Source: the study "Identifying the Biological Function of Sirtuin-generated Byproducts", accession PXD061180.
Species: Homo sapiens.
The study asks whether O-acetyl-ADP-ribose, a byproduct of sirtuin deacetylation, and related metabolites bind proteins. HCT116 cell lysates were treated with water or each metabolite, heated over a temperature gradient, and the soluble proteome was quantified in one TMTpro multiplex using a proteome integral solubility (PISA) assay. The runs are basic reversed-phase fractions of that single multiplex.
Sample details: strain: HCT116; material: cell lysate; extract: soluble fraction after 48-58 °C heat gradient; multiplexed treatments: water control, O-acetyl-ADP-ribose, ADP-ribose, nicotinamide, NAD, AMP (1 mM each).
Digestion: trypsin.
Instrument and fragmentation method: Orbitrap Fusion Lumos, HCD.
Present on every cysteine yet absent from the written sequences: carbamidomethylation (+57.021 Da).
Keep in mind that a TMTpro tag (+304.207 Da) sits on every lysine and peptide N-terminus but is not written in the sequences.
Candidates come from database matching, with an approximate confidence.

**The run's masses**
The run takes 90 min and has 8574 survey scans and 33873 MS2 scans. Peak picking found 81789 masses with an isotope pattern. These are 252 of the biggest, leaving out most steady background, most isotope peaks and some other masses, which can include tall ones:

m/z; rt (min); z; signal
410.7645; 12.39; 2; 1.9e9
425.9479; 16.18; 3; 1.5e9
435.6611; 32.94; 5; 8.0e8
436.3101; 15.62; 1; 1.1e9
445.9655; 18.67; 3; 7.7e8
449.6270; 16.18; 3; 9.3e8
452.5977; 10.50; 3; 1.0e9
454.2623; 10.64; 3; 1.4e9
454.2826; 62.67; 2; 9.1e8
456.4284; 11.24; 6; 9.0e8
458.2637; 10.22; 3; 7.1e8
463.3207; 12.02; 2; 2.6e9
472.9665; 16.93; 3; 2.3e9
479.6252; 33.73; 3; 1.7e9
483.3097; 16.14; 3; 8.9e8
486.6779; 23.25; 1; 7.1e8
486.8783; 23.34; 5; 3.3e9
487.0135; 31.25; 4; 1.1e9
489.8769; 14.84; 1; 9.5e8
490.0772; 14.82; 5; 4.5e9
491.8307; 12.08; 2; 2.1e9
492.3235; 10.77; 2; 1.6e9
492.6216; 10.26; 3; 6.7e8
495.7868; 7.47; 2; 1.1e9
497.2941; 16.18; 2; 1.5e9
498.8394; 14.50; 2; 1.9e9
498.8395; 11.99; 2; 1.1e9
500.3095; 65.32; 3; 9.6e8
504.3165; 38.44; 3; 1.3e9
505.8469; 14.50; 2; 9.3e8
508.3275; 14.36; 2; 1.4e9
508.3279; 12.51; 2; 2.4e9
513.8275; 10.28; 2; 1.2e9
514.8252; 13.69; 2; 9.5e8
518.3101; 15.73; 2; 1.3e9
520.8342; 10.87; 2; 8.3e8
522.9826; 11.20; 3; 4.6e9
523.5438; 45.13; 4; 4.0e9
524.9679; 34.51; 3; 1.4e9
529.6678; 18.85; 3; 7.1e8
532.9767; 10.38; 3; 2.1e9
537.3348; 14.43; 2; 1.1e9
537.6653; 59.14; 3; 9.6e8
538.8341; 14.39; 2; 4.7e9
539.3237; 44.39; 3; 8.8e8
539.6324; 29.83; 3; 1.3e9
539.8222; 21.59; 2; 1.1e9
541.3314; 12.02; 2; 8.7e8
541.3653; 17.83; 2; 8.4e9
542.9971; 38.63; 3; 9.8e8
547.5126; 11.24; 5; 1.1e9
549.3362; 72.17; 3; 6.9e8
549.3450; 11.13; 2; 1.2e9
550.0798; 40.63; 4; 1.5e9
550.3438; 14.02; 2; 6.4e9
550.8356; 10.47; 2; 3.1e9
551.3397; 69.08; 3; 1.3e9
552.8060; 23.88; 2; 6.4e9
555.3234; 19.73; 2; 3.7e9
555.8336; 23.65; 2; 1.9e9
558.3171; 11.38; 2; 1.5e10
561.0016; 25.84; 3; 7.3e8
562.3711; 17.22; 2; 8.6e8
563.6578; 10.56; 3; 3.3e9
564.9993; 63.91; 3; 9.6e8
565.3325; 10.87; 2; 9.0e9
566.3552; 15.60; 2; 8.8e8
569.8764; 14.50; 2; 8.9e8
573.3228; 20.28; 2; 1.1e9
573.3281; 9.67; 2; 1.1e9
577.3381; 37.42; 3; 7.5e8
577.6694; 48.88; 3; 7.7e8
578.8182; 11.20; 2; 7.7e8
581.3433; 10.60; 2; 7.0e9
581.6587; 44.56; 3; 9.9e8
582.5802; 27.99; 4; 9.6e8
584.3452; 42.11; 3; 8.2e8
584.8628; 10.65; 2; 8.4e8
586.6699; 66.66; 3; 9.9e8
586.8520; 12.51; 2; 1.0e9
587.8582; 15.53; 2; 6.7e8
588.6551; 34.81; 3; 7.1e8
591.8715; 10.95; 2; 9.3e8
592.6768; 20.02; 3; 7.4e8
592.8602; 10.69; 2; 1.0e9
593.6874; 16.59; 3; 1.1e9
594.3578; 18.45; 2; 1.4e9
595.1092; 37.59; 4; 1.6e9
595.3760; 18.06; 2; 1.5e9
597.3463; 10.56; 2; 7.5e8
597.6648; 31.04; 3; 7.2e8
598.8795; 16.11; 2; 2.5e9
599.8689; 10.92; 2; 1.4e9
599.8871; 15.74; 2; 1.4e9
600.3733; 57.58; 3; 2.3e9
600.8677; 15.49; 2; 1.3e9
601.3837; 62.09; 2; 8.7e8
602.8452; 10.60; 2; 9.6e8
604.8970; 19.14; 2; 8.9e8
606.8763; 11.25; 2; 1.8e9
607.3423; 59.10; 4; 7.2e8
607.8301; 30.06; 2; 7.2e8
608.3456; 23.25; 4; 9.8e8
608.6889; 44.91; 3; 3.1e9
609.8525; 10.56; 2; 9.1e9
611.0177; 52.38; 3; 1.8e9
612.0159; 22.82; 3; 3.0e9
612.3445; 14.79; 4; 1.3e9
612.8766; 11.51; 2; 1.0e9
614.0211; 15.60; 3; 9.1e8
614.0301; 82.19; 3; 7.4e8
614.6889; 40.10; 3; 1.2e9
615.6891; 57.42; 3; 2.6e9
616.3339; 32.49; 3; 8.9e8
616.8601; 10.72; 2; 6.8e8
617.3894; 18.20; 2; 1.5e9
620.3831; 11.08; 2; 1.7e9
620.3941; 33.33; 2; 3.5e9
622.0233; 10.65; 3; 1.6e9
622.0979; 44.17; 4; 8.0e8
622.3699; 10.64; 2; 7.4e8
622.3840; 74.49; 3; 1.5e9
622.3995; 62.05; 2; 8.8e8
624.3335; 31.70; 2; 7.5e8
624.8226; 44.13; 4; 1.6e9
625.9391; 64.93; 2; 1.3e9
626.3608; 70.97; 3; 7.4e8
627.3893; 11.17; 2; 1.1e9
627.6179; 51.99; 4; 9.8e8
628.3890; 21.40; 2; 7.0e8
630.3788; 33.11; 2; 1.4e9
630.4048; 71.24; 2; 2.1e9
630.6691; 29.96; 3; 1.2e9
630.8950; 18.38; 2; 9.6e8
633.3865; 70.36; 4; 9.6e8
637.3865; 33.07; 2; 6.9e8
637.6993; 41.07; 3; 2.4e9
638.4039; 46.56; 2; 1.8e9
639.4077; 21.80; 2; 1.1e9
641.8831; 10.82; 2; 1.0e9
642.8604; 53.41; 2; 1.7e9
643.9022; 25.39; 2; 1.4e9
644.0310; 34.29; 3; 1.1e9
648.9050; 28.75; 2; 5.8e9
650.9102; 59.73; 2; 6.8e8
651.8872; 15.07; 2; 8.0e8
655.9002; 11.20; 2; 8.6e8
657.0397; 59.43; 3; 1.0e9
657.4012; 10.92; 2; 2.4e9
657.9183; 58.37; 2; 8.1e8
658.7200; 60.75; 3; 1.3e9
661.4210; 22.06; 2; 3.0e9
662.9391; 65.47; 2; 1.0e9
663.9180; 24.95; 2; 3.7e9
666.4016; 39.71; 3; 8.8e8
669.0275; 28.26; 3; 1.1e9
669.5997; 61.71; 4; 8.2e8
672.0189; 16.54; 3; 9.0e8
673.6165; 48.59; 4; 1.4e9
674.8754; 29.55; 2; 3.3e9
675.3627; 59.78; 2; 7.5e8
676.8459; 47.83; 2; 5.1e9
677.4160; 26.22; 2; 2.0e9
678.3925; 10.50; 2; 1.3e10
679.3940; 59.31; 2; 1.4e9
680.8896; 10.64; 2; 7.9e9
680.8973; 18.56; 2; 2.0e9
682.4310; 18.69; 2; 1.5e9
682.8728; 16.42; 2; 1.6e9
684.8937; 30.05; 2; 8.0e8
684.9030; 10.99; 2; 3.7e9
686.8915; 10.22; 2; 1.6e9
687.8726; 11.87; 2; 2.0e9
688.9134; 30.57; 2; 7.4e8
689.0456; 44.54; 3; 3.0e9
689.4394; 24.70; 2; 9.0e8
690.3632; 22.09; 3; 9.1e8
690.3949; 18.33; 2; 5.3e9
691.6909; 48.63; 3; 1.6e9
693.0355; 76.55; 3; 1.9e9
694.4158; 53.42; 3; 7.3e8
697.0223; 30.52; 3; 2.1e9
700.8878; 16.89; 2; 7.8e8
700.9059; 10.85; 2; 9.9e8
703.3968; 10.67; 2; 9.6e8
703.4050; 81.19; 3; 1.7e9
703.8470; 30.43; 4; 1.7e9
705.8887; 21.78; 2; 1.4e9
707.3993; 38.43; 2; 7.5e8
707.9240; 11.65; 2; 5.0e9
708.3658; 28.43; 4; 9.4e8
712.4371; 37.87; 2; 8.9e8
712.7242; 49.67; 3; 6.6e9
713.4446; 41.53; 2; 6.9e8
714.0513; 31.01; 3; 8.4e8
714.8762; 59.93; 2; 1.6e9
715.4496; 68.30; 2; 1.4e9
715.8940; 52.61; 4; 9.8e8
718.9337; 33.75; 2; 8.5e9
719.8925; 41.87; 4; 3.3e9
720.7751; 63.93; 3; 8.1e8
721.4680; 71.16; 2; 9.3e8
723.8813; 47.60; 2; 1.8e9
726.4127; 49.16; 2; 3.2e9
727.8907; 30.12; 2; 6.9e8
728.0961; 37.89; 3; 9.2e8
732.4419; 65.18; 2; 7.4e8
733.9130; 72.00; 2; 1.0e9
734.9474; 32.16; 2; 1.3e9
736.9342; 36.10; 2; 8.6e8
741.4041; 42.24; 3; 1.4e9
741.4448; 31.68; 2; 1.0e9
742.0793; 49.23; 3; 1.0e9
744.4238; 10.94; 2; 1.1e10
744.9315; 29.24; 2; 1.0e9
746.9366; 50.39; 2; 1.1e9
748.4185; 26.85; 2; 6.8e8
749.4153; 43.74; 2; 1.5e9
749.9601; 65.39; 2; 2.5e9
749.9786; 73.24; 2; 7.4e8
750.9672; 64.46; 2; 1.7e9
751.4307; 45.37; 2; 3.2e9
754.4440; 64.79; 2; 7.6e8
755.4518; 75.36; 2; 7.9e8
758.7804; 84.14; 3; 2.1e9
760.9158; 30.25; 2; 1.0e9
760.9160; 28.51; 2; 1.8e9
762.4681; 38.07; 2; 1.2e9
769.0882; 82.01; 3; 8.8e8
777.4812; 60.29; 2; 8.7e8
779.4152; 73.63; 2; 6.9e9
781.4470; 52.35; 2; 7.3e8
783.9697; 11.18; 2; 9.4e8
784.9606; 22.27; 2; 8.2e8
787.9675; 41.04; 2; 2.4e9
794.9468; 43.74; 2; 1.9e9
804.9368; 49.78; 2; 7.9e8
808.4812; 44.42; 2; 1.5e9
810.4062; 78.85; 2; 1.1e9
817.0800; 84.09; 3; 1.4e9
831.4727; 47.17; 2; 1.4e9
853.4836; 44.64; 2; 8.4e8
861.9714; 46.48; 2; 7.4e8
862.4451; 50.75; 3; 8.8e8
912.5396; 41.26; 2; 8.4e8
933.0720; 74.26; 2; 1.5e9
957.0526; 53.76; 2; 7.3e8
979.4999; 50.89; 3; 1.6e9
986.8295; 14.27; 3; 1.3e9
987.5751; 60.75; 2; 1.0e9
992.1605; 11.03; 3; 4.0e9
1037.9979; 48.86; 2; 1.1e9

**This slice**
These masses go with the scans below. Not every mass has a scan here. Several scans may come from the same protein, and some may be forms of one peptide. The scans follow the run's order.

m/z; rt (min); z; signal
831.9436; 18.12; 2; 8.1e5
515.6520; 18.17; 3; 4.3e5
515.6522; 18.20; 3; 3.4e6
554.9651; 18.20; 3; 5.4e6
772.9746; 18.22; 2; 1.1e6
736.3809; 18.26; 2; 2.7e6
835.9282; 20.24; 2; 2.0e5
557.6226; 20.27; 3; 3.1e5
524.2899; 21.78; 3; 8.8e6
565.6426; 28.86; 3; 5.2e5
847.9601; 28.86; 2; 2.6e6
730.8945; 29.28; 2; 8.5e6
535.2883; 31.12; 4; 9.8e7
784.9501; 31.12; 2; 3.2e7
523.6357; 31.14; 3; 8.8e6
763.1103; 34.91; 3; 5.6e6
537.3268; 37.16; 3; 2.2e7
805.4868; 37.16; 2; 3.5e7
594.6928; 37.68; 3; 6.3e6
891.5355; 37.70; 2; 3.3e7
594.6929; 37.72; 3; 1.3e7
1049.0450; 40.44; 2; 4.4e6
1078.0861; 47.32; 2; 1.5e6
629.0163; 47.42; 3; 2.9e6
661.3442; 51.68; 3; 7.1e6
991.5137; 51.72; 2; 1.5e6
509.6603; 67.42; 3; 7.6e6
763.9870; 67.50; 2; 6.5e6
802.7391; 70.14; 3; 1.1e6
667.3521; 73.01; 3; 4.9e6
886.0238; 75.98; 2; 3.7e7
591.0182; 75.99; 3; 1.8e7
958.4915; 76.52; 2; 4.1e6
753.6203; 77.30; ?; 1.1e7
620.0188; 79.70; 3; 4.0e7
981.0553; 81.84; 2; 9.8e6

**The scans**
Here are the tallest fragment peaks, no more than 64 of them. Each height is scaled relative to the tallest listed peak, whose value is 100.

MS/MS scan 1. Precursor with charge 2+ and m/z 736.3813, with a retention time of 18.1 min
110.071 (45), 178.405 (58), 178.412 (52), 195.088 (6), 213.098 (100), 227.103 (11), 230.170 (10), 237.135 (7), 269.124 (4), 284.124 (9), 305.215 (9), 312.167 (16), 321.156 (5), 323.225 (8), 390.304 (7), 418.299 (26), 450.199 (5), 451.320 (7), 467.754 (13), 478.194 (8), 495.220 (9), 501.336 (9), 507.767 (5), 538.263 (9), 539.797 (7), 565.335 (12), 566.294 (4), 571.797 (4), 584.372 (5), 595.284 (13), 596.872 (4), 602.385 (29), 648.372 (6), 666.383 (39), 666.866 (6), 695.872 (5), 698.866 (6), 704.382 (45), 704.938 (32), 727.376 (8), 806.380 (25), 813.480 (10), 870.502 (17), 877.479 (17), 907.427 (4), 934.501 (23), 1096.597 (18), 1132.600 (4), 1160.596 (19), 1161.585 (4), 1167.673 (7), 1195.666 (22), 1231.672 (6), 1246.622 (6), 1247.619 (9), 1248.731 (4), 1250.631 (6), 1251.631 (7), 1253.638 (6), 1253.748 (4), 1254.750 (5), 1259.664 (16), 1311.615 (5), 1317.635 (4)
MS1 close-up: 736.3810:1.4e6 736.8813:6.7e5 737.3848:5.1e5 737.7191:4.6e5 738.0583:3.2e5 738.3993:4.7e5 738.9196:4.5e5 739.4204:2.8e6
Best candidate: LM(ox)TPNGPEVHG (secure, 99%)
Peak identities: 213.10 = y2, 312.17 = y3, 538.26 = y5, 595.28 = y6, 806.38 = y8, 907.43 = y9, 418.30 = b1, 565.34 = b2, 666.38 = b3, 877.48 = b5, 934.50 = b6, 1160.60 = b8, 1259.66 = b9, 698.87 = b10^2, 195.09 = y2-H2O, 501.34 = b2-CH4SO, 602.39 = b3-CH4SO, 648.37 = b3-H2O, 813.48 = b5-CH4SO, 870.50 = b6-CH4SO, 1096.60 = b8-CH4SO, 1195.67 = b9-CH4SO, 390.30 = a1, 1132.60 = a8, 1231.67 = a9, 704.38 = p-CH4SO^2, 727.38 = p-H2O^2, 227.10 = internal-PE, 237.14 = internal-VH, 269.12 = internal-PNG, 284.12 = internal-GPE, 495.22 = internal-PNGPE, 110.07 = Imm-H, 305.22 = intact tag

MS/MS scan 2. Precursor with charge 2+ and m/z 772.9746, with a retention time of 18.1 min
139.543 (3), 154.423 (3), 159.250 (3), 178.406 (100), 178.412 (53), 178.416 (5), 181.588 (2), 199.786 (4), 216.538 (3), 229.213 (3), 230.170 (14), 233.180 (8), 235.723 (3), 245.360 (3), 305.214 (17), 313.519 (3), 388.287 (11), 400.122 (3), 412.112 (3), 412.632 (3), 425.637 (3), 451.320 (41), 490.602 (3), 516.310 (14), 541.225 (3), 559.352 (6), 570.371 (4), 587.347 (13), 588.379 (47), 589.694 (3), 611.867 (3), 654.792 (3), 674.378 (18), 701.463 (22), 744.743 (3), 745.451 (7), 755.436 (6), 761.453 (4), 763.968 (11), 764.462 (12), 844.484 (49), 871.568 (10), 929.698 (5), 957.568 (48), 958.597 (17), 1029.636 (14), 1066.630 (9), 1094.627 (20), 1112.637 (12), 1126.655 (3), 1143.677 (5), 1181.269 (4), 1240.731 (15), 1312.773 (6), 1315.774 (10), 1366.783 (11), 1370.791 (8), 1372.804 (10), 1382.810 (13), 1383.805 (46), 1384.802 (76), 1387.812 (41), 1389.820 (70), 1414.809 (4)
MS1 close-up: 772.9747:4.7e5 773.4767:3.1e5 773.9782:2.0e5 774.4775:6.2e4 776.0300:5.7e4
Best candidate: PNASVALHK (secure, 99%)
Peak identities: 451.32 = y1, 588.38 = y2, 701.46 = y3, 871.57 = y5, 958.60 = y6, 1029.64 = y7, 1143.68 = y8, 516.31 = b2, 587.35 = b3, 674.38 = b4, 844.48 = b6, 957.57 = b7, 1094.63 = b8, 570.37 = y2-H2O, 1126.66 = y8-NH3, 755.44 = b5-H2O, 559.35 = a3, 1066.63 = a8, 763.97 = p-H2O^2, 764.46 = p-NH3^2, 305.21 = intact tag

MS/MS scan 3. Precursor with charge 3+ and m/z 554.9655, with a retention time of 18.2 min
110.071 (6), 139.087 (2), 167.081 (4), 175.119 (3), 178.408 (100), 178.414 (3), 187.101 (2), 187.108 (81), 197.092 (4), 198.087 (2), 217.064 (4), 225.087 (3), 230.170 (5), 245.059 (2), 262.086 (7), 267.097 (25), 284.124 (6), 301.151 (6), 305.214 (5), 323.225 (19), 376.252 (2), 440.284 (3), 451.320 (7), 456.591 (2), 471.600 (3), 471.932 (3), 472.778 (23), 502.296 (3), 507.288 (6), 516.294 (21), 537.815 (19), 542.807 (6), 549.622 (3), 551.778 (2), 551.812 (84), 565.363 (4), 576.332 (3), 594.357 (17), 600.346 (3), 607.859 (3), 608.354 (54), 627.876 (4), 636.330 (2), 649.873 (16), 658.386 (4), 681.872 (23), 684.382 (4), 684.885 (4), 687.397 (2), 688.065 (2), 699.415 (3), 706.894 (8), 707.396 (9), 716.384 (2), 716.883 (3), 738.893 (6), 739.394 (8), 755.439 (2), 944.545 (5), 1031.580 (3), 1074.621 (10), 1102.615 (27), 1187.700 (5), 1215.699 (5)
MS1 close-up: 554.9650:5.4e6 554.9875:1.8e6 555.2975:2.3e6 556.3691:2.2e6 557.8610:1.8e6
Best candidate: RPISADSAIM(ox)NPA (secure, 99%)
Peak identities: 187.11 = y2, 301.15 = y3, 944.55 = b6, 472.78 = b6^2, 1031.58 = b7, 516.29 = b7^2, 1102.62 = b8, 551.81 = b8^2, 1215.70 = b9, 608.35 = b9^2, 681.87 = b10^2, 738.89 = b11^2, 284.12 = y3-NH3, 507.29 = b7-H2O^2, 542.81 = b8-H2O^2, 1074.62 = a8, 1187.70 = a9, 262.09 = internal-M(ox)N, 305.21 = intact tag, 739.39 = b11^2+i

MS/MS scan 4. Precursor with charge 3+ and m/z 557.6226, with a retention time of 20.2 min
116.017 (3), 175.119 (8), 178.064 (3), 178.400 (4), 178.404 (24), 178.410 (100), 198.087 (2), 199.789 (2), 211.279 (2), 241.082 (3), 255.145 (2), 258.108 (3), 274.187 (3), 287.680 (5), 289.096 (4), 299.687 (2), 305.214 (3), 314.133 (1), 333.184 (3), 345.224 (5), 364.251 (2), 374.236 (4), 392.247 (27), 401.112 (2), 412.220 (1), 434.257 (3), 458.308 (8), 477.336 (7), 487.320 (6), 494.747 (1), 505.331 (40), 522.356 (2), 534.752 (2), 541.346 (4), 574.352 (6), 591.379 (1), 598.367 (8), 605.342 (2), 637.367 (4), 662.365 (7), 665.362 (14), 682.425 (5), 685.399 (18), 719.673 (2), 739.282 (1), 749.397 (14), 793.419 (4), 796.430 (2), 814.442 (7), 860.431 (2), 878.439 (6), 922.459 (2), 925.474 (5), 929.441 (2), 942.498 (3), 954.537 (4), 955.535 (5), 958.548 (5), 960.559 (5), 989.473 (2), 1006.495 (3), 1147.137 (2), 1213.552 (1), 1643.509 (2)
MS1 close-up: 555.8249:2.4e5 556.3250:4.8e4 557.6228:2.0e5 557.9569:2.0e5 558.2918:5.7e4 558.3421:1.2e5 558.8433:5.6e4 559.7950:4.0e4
Best candidate: SICQESGM(ox)LAVR (secure, 99%)
Peak identities: 175.12 = y1, 274.19 = y2, 345.22 = y3, 458.31 = y4, 605.34 = y5, 662.37 = y6, 749.40 = y7, 878.44 = y8, 1006.50 = y9, 392.25 = b1, 505.33 = b2, 665.36 = b3, 793.42 = b4, 922.46 = b5, 1213.55 = b8, 541.35 = y5-CH4SO, 598.37 = y6-CH4SO, 685.40 = y7-CH4SO, 814.44 = y8-CH4SO, 860.43 = y8-H2O, 942.50 = y9-CH4SO, 989.47 = y9-NH3, 494.75 = y9-H2O^2, 487.32 = b2-H2O, 364.25 = a1, 477.34 = a2, 637.37 = a3, 305.21 = intact tag

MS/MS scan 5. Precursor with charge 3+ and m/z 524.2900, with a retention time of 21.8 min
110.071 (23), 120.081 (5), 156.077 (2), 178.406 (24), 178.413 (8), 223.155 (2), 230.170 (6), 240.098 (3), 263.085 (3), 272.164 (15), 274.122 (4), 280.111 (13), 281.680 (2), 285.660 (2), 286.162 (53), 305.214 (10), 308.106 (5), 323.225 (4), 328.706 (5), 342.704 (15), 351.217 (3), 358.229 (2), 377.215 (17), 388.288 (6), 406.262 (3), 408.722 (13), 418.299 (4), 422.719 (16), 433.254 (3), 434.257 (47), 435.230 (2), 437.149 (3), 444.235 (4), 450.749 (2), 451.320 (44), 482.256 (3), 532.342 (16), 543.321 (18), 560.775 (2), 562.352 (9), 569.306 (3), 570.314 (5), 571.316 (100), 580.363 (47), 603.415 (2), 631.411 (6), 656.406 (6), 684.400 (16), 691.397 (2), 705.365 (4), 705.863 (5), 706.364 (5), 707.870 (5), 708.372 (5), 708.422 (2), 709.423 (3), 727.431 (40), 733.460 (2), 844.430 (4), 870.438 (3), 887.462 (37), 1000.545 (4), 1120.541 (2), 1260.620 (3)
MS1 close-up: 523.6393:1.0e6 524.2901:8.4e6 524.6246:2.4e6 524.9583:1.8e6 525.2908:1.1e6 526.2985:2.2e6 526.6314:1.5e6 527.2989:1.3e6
Best candidate: EHICFEK (secure, 99%)
Peak identities: 451.32 = y1, 580.36 = y2, 727.43 = y3, 887.46 = y4, 444.24 = y4^2, 1000.55 = y5, 569.31 = y6^2, 434.26 = b1, 571.32 = b2, 286.16 = b2^2, 684.40 = b3, 342.70 = b3^2, 844.43 = b4, 422.72 = b4^2, 1120.54 = b6, 560.78 = b6^2, 562.35 = y2-H2O, 281.68 = y2-H2O^2, 709.42 = y3-H2O, 870.44 = y4-NH3, 435.23 = y4-H2O^2, 406.26 = a1, 543.32 = a2, 656.41 = a3, 274.12 = internal-IC, 280.11 = internal-CF-CO, 308.11 = internal-CF, 437.15 = internal-CFE, 110.07 = Imm-H, 120.08 = Imm-F, 305.21 = intact tag

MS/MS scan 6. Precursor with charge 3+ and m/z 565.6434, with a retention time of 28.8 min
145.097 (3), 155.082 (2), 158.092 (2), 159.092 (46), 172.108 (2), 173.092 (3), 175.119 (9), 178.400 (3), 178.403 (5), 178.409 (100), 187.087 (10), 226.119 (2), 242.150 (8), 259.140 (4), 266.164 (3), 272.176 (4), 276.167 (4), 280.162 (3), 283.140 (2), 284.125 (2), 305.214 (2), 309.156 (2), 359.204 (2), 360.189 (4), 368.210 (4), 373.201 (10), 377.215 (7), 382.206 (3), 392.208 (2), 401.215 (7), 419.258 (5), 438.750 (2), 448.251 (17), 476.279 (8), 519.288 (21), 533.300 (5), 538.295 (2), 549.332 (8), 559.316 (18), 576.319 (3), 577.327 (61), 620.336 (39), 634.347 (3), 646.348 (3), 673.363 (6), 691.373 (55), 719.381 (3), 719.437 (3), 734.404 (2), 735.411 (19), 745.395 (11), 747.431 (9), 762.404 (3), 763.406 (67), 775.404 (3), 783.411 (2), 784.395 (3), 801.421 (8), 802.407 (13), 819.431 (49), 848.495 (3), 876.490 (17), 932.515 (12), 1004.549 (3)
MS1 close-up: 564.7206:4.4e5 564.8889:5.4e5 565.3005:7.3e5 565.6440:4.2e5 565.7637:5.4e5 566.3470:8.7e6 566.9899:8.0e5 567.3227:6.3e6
Best candidate: NGTWLQATAATTR (secure, 99%)
Peak identities: 175.12 = y1, 276.17 = y2, 377.22 = y3, 448.25 = y4, 519.29 = y5, 620.34 = y6, 691.37 = y7, 819.43 = y8, 932.52 = y9, 419.26 = b1, 476.28 = b2, 577.33 = b3, 763.41 = b4, 876.49 = b5, 1004.55 = b6, 158.09 = y1-NH3, 259.14 = y2-NH3, 359.20 = y3-H2O, 360.19 = y3-NH3, 673.36 = y7-H2O, 801.42 = y8-H2O, 802.41 = y8-NH3, 401.22 = y8-H2O^2, 559.32 = b3-H2O, 745.40 = b4-H2O, 549.33 = a3, 735.41 = a4, 848.50 = a5, 145.10 = internal-AT-CO, 155.08 = internal-AT-H2O, 173.09 = internal-AT, 242.15 = internal-LQ, 159.09 = Imm-W, 305.21 = intact tag

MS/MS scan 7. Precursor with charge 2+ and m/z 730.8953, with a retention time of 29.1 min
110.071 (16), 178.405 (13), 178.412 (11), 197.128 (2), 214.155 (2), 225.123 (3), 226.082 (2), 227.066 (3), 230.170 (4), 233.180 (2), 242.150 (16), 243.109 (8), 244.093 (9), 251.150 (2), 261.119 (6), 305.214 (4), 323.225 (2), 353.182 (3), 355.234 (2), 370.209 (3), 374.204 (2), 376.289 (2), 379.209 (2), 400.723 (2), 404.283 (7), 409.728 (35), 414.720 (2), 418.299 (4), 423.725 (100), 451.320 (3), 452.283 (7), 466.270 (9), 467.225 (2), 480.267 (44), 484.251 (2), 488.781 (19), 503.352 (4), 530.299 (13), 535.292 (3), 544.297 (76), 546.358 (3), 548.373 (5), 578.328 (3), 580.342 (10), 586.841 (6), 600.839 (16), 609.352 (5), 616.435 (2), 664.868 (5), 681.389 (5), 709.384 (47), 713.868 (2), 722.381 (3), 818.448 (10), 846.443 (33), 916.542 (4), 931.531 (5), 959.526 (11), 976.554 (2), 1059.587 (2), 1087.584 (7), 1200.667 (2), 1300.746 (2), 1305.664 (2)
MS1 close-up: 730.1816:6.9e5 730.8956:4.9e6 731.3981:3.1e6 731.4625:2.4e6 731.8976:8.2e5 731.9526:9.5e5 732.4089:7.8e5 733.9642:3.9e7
Best candidate: FQEHLQLQN (secure, 99%)
Peak identities: 261.12 = y2, 374.20 = y3, 452.28 = b1, 580.34 = b2, 709.38 = b3, 846.44 = b4, 423.73 = b4^2, 959.53 = b5, 480.27 = b5^2, 1087.58 = b6, 544.30 = b6^2, 1200.67 = b7, 600.84 = b7^2, 664.87 = b8^2, 243.11 = y2-H2O, 244.09 = y2-NH3, 484.25 = y4-H2O, 414.72 = b4-H2O^2, 535.29 = b6-H2O^2, 681.39 = a3, 818.45 = a4, 931.53 = a5, 1059.59 = a6, 722.38 = p-NH3^2, 214.16 = internal-LQ-CO, 242.15 = internal-LQ, 251.15 = internal-HL, 355.23 = internal-LQL, 370.21 = internal-QLQ, 379.21 = internal-HLQ, 110.07 = Imm-H, 305.21 = intact tag

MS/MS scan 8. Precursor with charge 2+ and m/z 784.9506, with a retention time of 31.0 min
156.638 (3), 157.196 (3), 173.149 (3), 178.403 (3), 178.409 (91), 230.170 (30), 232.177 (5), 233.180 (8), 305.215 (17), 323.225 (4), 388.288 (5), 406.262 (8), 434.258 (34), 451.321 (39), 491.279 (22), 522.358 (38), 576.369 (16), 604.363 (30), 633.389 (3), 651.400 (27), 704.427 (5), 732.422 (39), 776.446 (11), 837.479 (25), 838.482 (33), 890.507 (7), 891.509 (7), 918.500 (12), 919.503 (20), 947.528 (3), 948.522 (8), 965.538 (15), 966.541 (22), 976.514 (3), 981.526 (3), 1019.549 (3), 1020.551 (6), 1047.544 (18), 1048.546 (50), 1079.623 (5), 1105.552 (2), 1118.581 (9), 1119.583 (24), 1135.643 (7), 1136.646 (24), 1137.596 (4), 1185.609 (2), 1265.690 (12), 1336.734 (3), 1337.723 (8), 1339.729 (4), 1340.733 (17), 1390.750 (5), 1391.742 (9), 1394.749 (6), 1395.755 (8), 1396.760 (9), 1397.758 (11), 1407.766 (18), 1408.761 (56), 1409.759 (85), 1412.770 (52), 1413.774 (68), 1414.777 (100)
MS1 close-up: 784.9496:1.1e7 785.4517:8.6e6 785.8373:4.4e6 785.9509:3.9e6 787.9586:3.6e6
Best candidate: EGIQWEAK (secure, 99%)
Peak identities: 451.32 = y1, 522.36 = y2, 651.40 = y3, 837.48 = y4, 965.54 = y5, 1135.64 = y7, 434.26 = b1, 491.28 = b2, 604.36 = b3, 732.42 = b4, 918.50 = b5, 1047.54 = b6, 1118.58 = b7, 633.39 = y3-H2O, 947.53 = y5-H2O, 406.26 = a1, 576.37 = a3, 704.43 = a4, 890.51 = a5, 1019.55 = a6, 305.22 = intact tag, 891.51 = a5+i

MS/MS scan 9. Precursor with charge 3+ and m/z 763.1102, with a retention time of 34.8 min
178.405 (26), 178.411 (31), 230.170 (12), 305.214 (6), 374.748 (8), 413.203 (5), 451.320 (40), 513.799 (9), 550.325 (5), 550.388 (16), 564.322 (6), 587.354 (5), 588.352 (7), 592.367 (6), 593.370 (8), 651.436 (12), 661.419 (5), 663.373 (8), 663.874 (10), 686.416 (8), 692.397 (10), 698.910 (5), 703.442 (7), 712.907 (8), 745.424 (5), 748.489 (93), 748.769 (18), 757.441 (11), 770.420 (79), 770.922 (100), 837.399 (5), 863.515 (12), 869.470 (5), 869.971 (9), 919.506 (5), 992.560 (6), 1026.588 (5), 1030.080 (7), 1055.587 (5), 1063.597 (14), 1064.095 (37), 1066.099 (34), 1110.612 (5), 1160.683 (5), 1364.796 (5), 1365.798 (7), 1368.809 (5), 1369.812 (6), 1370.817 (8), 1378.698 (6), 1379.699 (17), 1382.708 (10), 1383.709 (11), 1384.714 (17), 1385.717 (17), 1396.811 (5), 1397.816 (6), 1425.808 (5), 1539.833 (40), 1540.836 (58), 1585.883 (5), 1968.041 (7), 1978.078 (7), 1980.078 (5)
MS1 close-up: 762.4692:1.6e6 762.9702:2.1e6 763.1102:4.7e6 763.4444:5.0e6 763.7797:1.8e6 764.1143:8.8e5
Best candidate: LERPPETPTVDPTVK (secure, 99%)
Peak identities: 451.32 = y1, 550.39 = y2, 651.44 = y3, 748.49 = y4, 374.75 = y4^2, 863.52 = y5, 1160.68 = y8, 703.44 = b3, 1026.59 = b6, 513.80 = b6^2, 564.32 = b7^2, 663.37 = b9^2, 712.91 = b10^2, 1539.83 = b11, 770.42 = b11^2, 869.47 = b13^2, 686.42 = b3-NH3, 1110.61 = b7-NH3, 757.44 = p-NH3^3, 413.20 = internal-PTVD, 305.21 = intact tag, 663.87 = b9^2+i, 770.92 = b11^2+i, 869.97 = b13^2+i, 1540.84 = b11+i

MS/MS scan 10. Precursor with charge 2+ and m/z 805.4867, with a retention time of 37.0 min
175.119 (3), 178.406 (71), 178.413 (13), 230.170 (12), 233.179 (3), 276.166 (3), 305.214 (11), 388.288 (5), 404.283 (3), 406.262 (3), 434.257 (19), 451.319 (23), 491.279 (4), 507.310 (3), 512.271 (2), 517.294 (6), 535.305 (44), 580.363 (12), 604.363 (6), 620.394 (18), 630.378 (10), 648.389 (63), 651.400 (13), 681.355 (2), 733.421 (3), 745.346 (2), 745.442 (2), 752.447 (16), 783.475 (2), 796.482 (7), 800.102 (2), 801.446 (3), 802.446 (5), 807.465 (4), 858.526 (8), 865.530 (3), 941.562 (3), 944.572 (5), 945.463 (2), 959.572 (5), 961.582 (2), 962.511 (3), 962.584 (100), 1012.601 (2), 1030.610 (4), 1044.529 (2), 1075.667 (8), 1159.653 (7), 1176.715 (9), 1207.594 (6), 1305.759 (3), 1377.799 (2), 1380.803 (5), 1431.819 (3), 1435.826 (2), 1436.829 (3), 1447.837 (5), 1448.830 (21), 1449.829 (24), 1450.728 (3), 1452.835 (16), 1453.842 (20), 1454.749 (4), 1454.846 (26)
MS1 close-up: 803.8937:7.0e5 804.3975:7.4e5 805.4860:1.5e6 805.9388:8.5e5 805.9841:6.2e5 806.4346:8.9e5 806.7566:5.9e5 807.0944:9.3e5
Best candidate: ETIPLTAEK (secure, 99%)
Peak identities: 451.32 = y1, 580.36 = y2, 651.40 = y3, 752.45 = y4, 865.53 = y5, 962.58 = y6, 1075.67 = y7, 1176.72 = y8, 434.26 = b1, 535.31 = b2, 648.39 = b3, 745.44 = b4, 858.53 = b5, 959.57 = b6, 1030.61 = b7, 1159.65 = b8, 944.57 = y6-H2O, 517.29 = b2-H2O, 630.38 = b3-H2O, 941.56 = b6-H2O, 1012.60 = b7-H2O, 406.26 = a1, 507.31 = a2, 620.39 = a3, 796.48 = p-H2O^2, 512.27 = internal-PLTAE, 305.21 = intact tag

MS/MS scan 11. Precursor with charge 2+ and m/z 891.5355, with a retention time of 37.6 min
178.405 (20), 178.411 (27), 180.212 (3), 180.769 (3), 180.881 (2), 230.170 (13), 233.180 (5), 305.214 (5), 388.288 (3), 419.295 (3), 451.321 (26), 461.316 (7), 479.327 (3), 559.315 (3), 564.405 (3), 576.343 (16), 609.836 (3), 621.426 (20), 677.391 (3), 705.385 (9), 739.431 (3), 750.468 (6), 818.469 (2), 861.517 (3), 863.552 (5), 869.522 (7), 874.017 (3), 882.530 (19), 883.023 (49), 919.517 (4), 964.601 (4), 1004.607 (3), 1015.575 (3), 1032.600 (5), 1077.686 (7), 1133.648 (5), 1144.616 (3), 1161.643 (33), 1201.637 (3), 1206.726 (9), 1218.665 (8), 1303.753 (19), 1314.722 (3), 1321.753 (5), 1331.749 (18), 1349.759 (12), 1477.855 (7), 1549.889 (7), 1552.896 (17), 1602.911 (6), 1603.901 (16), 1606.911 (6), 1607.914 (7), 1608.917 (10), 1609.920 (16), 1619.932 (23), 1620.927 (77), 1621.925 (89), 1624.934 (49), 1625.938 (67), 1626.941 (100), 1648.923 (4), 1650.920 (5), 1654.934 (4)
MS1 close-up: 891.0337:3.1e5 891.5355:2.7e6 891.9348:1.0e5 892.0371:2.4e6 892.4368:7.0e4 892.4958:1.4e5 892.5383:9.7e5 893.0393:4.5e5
Best candidate: RDELTLEGIK (secure, 99%)
Peak identities: 451.32 = y1, 564.41 = y2, 621.43 = y3, 750.47 = y4, 863.55 = y5, 964.60 = y6, 1077.69 = y7, 1206.73 = y8, 1321.75 = y9, 461.32 = b1, 576.34 = b2, 705.39 = b3, 818.47 = b4, 919.52 = b5, 1032.60 = b6, 1161.64 = b7, 1218.67 = b8, 609.84 = b8^2, 1331.75 = b9, 1303.75 = y9-H2O, 559.32 = b2-NH3, 1015.58 = b6-NH3, 1144.62 = b7-NH3, 1201.64 = b8-NH3, 1314.72 = b9-NH3, 677.39 = a3, 1004.61 = a6, 1133.65 = a7, 882.53 = p-H2O^2, 883.02 = p-NH3^2, 305.21 = intact tag

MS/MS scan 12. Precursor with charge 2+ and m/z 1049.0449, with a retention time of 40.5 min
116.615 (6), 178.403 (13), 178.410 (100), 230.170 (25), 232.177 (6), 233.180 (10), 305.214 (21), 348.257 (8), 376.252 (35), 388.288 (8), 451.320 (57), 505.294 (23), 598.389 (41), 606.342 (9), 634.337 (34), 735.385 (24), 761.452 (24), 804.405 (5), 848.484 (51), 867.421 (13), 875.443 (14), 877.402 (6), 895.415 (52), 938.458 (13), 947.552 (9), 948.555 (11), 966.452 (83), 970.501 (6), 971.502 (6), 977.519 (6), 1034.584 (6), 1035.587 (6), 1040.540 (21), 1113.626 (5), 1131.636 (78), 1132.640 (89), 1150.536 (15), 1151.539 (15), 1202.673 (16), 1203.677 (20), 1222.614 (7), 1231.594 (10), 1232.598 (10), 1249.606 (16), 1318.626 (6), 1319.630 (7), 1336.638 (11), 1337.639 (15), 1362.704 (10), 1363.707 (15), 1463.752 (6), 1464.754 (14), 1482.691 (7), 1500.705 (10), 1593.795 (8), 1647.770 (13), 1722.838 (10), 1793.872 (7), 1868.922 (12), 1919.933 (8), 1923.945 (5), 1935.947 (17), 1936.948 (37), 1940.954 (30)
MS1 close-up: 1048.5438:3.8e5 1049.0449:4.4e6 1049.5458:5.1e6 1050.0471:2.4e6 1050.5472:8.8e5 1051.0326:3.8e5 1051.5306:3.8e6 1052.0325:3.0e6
Best candidate: AEETCAPSVSYFK (secure, 99%)
Peak identities: 451.32 = y1, 598.39 = y2, 761.45 = y3, 848.48 = y4, 947.55 = y5, 1034.58 = y6, 1131.64 = y7, 1202.67 = y8, 1362.70 = y9, 1463.75 = y10, 376.25 = b1, 505.29 = b2, 634.34 = b3, 735.39 = b4, 895.42 = b5, 966.45 = b6, 1150.54 = b8, 1249.61 = b9, 1336.64 = b10, 1113.63 = y7-H2O, 877.40 = b5-H2O, 1231.59 = b9-H2O, 1318.63 = b10-H2O, 348.26 = a1, 606.34 = a3, 867.42 = a5, 938.46 = a6, 1040.54 = p-NH3^2, 305.21 = intact tag, 948.56 = y5+i, 1035.59 = y6+i, 1132.64 = y7+i, 1151.54 = b8+i, 1203.68 = y8+i, 1232.60 = b9-H2O+i, 1319.63 = b10-H2O+i, 1337.64 = b10+i, 1363.71 = y9+i

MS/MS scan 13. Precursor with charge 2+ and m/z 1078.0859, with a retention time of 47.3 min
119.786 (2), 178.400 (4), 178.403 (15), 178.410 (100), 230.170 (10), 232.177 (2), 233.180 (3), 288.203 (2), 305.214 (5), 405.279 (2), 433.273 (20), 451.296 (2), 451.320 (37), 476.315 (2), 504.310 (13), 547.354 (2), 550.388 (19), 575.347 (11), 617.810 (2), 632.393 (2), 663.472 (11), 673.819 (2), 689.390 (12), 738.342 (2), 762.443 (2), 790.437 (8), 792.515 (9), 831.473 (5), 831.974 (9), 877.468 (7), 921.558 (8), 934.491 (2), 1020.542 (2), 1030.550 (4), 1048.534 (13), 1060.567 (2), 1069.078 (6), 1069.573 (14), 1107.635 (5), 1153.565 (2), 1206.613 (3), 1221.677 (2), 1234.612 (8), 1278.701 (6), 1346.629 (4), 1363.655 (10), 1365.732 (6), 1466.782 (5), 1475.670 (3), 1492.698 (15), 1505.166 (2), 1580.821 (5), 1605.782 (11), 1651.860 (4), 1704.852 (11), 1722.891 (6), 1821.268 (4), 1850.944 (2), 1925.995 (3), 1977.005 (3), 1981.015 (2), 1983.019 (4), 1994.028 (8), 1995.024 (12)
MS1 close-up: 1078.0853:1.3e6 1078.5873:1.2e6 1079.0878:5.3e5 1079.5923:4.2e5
Best candidate: QAANTSGNWEELVK (secure, 99%)
Peak identities: 451.32 = y1, 550.39 = y2, 663.47 = y3, 792.52 = y4, 921.56 = y5, 1107.64 = y6, 1221.68 = y7, 1278.70 = y8, 1365.73 = y9, 1466.78 = y10, 1580.82 = y11, 1651.86 = y12, 1722.89 = y13, 433.27 = b1, 504.31 = b2, 575.35 = b3, 689.39 = b4, 790.44 = b5, 877.47 = b6, 934.49 = b7, 1048.53 = b8, 1234.61 = b9, 1363.66 = b10, 1492.70 = b11, 1605.78 = b12, 1704.85 = b13, 1346.63 = b10-NH3, 1475.67 = b11-NH3, 405.28 = a1, 476.32 = a2, 547.35 = a3, 762.44 = a5, 1020.54 = a8, 1206.61 = a9, 1069.08 = p-H2O^2, 1069.57 = p-NH3^2, 305.21 = intact tag

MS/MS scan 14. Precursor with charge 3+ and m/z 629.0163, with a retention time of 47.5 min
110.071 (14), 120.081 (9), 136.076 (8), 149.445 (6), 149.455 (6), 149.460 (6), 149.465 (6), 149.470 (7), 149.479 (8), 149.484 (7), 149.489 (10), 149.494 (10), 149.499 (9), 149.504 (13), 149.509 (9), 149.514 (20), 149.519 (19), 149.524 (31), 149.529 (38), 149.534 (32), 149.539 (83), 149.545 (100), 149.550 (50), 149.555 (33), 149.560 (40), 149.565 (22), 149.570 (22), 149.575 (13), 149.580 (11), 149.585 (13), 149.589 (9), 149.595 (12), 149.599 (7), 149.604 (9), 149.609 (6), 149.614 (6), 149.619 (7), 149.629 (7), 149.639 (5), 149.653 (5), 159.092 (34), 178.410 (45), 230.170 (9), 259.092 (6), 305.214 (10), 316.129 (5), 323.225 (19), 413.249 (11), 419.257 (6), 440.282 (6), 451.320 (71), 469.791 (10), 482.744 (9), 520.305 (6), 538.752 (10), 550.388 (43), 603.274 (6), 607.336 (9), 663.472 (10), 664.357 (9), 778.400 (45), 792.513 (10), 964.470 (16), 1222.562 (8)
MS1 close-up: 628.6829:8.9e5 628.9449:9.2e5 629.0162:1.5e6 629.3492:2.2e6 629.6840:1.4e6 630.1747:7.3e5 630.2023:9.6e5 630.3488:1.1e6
Relative to scan 13, this peptide measures about 270.13 Da lighter. The peaks in common include that scan's y1, y2, y3 and y4. Shifted by that mass: that scan's b4 to 419.26 (b1 here), b5 to 520.31 (b2 here), b6 to 607.34 (b3 here), b7 to 664.36 (b4 here), b8 to 778.40 (b5 here).
Best candidate: NTSGNWEELVK (secure, 99%)
Peak identities: 451.32 = y1, 550.39 = y2, 663.47 = y3, 792.51 = y4, 419.26 = b1, 520.31 = b2, 607.34 = b3, 664.36 = b4, 778.40 = b5, 1222.56 = b8, 159.09 = Imm-W, 305.21 = intact tag

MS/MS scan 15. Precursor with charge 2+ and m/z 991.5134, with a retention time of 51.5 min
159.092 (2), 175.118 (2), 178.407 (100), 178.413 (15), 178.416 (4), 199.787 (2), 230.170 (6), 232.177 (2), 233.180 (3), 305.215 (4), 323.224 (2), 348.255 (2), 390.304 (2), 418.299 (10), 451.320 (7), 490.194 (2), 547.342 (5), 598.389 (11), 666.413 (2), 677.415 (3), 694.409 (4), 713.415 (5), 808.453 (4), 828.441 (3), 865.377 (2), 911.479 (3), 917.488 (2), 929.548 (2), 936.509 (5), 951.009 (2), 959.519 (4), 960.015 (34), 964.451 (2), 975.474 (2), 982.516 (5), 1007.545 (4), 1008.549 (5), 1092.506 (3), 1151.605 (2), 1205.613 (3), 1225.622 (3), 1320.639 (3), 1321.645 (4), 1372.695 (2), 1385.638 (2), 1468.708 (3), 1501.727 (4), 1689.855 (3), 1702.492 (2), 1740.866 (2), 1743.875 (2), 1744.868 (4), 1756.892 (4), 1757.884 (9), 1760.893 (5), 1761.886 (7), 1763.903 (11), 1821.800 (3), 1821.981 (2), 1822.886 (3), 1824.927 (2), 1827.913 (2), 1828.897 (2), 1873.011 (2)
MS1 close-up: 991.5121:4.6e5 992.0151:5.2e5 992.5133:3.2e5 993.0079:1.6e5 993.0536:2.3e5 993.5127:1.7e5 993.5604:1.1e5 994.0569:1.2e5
Best candidate: LEFNQAM(ox)DDFK (secure, 99%)
Peak identities: 451.32 = y1, 598.39 = y2, 713.42 = y3, 828.44 = y4, 975.47 = y5, 418.30 = b1, 547.34 = b2, 694.41 = b3, 808.45 = b4, 936.51 = b5, 1007.55 = b6, 911.48 = y5-CH4SO, 1205.61 = b8-CH4SO, 1320.64 = b9-CH4SO, 390.30 = a1, 666.41 = a3, 959.52 = p-CH4SO^2, 982.52 = p-H2O^2, 305.22 = intact tag, 1321.65 = b9-CH4SO+i

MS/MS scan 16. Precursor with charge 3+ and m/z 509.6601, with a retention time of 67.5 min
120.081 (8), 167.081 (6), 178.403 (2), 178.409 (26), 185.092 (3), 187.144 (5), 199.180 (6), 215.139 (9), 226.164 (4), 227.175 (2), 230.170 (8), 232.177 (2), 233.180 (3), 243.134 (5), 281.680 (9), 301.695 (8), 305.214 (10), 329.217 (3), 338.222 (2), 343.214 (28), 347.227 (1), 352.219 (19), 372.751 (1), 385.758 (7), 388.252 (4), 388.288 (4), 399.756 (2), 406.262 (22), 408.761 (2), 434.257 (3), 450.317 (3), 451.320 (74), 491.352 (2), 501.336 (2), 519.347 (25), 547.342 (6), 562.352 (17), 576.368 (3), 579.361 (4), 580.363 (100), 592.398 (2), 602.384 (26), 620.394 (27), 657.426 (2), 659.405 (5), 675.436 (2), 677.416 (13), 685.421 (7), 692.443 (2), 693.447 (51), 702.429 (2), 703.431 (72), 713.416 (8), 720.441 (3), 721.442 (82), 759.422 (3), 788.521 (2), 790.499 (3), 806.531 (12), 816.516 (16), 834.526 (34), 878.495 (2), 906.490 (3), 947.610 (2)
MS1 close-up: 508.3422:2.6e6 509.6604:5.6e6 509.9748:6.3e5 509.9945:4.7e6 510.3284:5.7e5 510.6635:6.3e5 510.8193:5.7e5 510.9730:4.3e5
Best candidate: TLTTLLEK (secure, 99%)
Peak identities: 451.32 = y1, 226.16 = y1^2, 580.36 = y2, 693.45 = y3, 347.23 = y3^2, 806.53 = y4, 406.26 = b1, 519.35 = b2, 620.39 = b3, 721.44 = b4, 834.53 = b5, 947.61 = b6, 562.35 = y2-H2O, 281.68 = y2-H2O^2, 675.44 = y3-H2O, 338.22 = y3-H2O^2, 788.52 = y4-H2O, 501.34 = b2-H2O, 602.38 = b3-H2O, 703.43 = b4-H2O, 816.52 = b5-H2O, 491.35 = a2, 592.40 = a3, 187.14 = internal-LT-CO, 199.18 = internal-LL-CO, 215.14 = internal-LT, 227.18 = internal-LL, 243.13 = internal-LE, 305.21 = intact tag

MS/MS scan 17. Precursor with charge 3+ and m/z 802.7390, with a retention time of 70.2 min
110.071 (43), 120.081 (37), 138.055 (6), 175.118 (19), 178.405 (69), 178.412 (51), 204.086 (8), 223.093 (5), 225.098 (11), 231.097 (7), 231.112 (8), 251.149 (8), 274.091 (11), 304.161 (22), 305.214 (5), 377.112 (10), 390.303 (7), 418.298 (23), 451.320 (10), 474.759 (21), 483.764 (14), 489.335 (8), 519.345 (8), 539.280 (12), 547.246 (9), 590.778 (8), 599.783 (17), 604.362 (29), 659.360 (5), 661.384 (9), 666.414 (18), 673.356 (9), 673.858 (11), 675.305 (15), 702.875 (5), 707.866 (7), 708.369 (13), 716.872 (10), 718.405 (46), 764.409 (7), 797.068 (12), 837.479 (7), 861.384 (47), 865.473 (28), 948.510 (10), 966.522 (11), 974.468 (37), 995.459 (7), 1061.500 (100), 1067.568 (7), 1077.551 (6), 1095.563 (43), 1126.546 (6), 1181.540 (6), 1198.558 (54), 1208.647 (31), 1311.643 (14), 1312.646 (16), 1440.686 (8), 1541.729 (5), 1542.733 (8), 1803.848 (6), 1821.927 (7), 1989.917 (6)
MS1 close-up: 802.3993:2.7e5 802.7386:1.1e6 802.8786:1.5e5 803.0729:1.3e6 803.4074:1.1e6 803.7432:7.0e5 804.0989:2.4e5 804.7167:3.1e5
Best candidate: IADGGFTELHSLWQNEER (secure, 99%)
Peak identities: 175.12 = y1, 304.16 = y2, 547.25 = y4, 675.31 = y5, 861.38 = y6, 974.47 = y7, 1061.50 = y8, 1198.56 = y9, 599.78 = y9^2, 1311.64 = y10, 1440.69 = y11, 1541.73 = y12, 418.30 = b1, 489.34 = b2, 604.36 = b3, 661.38 = b4, 718.41 = b5, 865.47 = b6, 966.52 = b7, 1095.56 = b8, 1208.65 = b9, 673.36 = b10^2, 716.87 = b11^2, 1181.54 = y9-NH3, 590.78 = y9-H2O^2, 948.51 = b7-H2O, 1077.55 = b8-H2O, 707.87 = b11-H2O^2, 764.41 = b12-H2O^2, 390.30 = a1, 837.48 = a6, 1067.57 = a8, 797.07 = p-NH3^3, 225.10 = internal-HS, 231.10 = internal-TE, 251.15 = internal-LH, 110.07 = Imm-H, 120.08 = Imm-F, 305.21 = intact tag, 673.86 = b10^2+i, 1312.65 = y10+i, 1542.73 = y12+i

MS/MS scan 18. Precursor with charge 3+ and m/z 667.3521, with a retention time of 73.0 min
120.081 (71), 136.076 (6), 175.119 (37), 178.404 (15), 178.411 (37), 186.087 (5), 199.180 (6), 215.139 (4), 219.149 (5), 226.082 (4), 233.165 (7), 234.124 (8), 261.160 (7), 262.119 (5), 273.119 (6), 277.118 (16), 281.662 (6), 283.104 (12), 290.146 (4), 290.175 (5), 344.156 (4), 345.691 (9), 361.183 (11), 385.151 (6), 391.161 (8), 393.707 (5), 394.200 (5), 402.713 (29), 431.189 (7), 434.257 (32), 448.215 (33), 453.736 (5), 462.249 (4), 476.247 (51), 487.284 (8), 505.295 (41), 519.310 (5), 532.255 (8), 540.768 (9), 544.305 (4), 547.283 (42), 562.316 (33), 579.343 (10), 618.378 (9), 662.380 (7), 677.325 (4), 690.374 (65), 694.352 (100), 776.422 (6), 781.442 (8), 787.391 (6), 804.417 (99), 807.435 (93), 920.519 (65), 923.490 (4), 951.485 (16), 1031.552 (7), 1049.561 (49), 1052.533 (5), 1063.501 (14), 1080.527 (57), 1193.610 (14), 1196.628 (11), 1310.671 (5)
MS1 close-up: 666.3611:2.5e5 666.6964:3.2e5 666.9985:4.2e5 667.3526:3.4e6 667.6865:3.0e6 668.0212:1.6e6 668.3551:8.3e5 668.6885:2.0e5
Best candidate: EAGQNFEIIFVSADR (secure, 99%)
Peak identities: 175.12 = y1, 290.15 = y2, 361.18 = y3, 448.22 = y4, 547.28 = y5, 694.35 = y6, 807.44 = y7, 920.52 = y8, 1049.56 = y9, 1196.63 = y10, 1310.67 = y11, 434.26 = b1, 505.30 = b2, 562.32 = b3, 690.37 = b4, 804.42 = b5, 951.49 = b6, 1080.53 = b7, 1193.61 = b8, 273.12 = y2-NH3, 344.16 = y3-NH3, 431.19 = y4-NH3, 677.33 = y6-NH3, 1031.55 = y9-H2O, 487.28 = b2-H2O, 544.31 = b3-H2O, 787.39 = b5-NH3, 1063.50 = b7-NH3, 662.38 = a4, 776.42 = a5, 923.49 = a6, 1052.53 = a7, 186.09 = internal-GQ, 233.17 = internal-IF-CO, 234.12 = internal-NF-CO, 261.16 = internal-IF, 262.12 = internal-NF, 277.12 = internal-FE, 391.16 = internal-NFE, 120.08 = Imm-F

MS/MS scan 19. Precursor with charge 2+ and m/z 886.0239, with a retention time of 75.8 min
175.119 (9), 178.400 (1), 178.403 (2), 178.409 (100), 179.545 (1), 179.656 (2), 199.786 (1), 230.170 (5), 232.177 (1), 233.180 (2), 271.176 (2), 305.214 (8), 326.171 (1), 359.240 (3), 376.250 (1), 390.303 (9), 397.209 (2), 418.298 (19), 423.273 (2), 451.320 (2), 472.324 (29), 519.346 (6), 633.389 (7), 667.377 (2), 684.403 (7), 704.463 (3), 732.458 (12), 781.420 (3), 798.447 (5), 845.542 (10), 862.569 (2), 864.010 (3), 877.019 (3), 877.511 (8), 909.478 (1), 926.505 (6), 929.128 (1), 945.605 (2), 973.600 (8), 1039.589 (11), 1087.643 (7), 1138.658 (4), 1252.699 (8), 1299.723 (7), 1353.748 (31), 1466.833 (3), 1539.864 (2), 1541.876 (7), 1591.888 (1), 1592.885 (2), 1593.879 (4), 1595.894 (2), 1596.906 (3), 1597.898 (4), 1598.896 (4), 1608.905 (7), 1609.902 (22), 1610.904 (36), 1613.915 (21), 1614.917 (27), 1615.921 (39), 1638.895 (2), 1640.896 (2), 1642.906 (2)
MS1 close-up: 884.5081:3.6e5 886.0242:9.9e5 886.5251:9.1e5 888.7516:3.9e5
Best candidate: ITNVLQNPDLALR (secure, 99%)
Peak identities: 175.12 = y1, 359.24 = y3, 472.32 = y4, 684.40 = y6, 798.45 = y7, 926.51 = y8, 1039.59 = y9, 1138.66 = y10, 1252.70 = y11, 1353.75 = y12, 418.30 = b1, 519.35 = b2, 633.39 = b3, 732.46 = b4, 845.54 = b5, 973.60 = b6, 1087.64 = b7, 1299.72 = b9, 271.18 = y2-NH3, 667.38 = y6-NH3, 781.42 = y7-NH3, 909.48 = y8-NH3, 390.30 = a1, 704.46 = a4, 945.61 = a6, 877.02 = p-H2O^2, 877.51 = p-NH3^2, 326.17 = internal-PDL, 397.21 = internal-PDLA, 305.21 = intact tag

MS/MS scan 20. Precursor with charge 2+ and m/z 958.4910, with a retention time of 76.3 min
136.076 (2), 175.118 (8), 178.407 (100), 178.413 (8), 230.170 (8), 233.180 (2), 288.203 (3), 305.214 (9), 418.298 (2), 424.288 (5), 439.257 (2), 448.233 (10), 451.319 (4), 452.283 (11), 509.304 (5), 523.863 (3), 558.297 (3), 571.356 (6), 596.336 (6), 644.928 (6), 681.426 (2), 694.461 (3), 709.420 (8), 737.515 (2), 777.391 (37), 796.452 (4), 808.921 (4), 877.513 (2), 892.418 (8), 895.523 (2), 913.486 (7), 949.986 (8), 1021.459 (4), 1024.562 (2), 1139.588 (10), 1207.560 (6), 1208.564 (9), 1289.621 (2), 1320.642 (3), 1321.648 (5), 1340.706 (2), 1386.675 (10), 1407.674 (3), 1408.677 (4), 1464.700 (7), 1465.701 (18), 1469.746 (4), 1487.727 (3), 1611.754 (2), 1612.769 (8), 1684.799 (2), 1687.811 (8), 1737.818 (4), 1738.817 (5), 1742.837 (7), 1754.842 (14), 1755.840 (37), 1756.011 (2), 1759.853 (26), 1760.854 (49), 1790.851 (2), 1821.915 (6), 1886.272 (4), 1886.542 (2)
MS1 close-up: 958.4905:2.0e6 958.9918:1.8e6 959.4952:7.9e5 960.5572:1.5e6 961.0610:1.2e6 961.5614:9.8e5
Best candidate: FGSLSVEDSLECLR (secure, 99%)
Peak identities: 175.12 = y1, 288.20 = y2, 448.23 = y3, 777.39 = y6, 892.42 = y7, 1021.46 = y8, 1207.56 = y10, 1320.64 = y11, 1407.67 = y12, 1464.70 = y13, 452.28 = b1, 509.30 = b2, 596.34 = b3, 709.42 = b4, 796.45 = b5, 895.52 = b6, 1024.56 = b7, 1139.59 = b8, 877.51 = b6-H2O, 424.29 = a1, 681.43 = a4, 305.21 = intact tag, 1208.56 = y10+i, 1408.68 = y12+i

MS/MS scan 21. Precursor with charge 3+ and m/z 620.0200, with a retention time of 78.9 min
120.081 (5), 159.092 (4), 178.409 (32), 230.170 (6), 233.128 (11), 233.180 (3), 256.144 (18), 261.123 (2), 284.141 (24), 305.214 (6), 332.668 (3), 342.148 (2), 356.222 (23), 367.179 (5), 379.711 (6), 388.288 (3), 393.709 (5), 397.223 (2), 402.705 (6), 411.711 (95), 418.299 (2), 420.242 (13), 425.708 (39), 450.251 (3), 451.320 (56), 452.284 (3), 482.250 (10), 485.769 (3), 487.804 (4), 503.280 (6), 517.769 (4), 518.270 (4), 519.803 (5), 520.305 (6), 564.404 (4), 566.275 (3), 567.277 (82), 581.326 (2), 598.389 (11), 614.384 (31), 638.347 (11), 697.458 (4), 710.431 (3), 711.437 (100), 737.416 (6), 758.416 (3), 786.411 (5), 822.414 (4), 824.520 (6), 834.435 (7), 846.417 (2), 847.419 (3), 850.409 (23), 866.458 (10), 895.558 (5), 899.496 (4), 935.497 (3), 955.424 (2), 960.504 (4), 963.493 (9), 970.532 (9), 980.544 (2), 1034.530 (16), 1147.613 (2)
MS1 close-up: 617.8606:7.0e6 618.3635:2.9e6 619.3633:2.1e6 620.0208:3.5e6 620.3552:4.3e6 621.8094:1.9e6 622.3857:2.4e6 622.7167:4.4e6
Best candidate: DM(ox)PWLALPYK (secure, 99%)
Peak identities: 451.32 = y1, 614.38 = y2, 711.44 = y3, 356.22 = y3^2, 824.52 = y4, 895.56 = y5, 420.24 = b1, 567.28 = b2, 850.41 = b4, 963.49 = b5, 1034.53 = b6, 1147.61 = b7, 503.28 = b2-CH4SO, 786.41 = b4-CH4SO, 899.50 = b5-CH4SO, 970.53 = b6-CH4SO, 822.41 = a4, 935.50 = a5, 233.13 = internal-PY-CO, 256.14 = internal-PW-CO, 261.12 = internal-PY, 284.14 = internal-PW, 397.22 = internal-PWL, 159.09 = Imm-W, 305.21 = intact tag

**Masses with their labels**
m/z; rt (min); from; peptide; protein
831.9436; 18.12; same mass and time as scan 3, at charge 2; RPISADSAIM(ox)NPA; CLTC
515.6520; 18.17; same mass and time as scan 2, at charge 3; PNASVALHK; PSMC4
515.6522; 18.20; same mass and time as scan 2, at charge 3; PNASVALHK; PSMC4
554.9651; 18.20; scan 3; RPISADSAIM(ox)NPA; CLTC
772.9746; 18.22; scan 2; PNASVALHK; PSMC4
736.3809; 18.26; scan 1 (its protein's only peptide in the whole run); LM(ox)TPNGPEVHG; SNN (rests on one peptide)
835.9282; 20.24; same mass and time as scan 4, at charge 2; SICQESGM(ox)LAVR; PSMC4
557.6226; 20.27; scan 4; SICQESGM(ox)LAVR; PSMC4
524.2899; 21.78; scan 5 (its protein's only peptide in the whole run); EHICFEK; OXNAD1 (rests on one peptide)
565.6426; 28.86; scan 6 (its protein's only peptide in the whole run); NGTWLQATAATTR; DPH7 (rests on one peptide)
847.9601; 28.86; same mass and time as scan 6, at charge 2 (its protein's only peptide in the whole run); NGTWLQATAATTR; DPH7 (rests on one peptide)
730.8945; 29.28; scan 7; FQEHLQLQN; CLTC
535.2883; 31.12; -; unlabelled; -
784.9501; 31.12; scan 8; EGIQWEAK; CHD4
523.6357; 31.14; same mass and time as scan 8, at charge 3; EGIQWEAK; CHD4
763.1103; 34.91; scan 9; LERPPETPTVDPTVK; CHD4
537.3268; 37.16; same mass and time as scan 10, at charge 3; ETIPLTAEK; CCND1
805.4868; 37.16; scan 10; ETIPLTAEK; CCND1
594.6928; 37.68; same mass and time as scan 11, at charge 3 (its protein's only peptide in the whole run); RDELTLEGIK; EIF4A3 (rests on one peptide)
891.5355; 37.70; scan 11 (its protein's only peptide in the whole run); RDELTLEGIK; EIF4A3 (rests on one peptide)
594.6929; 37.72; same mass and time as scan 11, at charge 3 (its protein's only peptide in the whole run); RDELTLEGIK; EIF4A3 (rests on one peptide)
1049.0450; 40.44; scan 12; AEETCAPSVSYFK; CCND1
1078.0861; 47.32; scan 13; QAANTSGNWEELVK; CLTC
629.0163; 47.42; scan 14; NTSGNWEELVK; CLTC
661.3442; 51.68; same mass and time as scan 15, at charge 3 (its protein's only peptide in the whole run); LEFNQAM(ox)DDFK; CUEDC1 (rests on one peptide)
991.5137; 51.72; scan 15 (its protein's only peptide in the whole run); LEFNQAM(ox)DDFK; CUEDC1 (rests on one peptide)
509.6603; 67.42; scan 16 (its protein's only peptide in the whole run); TLTTLLEK; EXOC8 (rests on one peptide)
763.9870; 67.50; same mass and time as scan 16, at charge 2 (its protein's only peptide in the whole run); TLTTLLEK; EXOC8 (rests on one peptide)
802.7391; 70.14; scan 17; IADGGFTELHSLWQNEER; CHD4
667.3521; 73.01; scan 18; EAGQNFEIIFVSADR; NXN
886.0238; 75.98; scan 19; ITNVLQNPDLALR; CLTC
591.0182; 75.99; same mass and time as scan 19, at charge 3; ITNVLQNPDLALR; CLTC
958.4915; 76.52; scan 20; FGSLSVEDSLECLR; CLTC
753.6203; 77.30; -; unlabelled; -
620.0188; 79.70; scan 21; DM(ox)PWLALPYK; NXN
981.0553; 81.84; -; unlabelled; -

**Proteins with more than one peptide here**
- Scans 2 and 4: 2 peptides of 26S proteasome regulatory subunit 6B (PSMC4, P43686). These scans cover residues 126-134 and 377-388 of its 418 residues.
- Scans 3, 7, 13, 14, 19 and 20: 6 peptides of Clathrin heavy chain 1 (CLTC, Q00610). These scans cover residues 9-17, 64-76, 338-350, 655-668 and 1142-1155 of its 1675 residues.
- Scans 8, 9 and 17: 3 peptides of Chromodomain-helicase-DNA-binding protein 4 (CHD4, Q14839). These scans cover residues 417-424, 697-711 and 1700-1717 of its 1912 residues.
- Scans 10 and 12: 2 peptides of G1/S-specific cyclin-D1 (CCND1, P24385). These scans cover residues 34-46 and 115-123 of its 295 residues.
- Scans 18 and 21: 2 peptides of Nucleoredoxin (NXN, Q6DKJ4). These scans cover residues 106-115 and 224-238 of its 435 residues.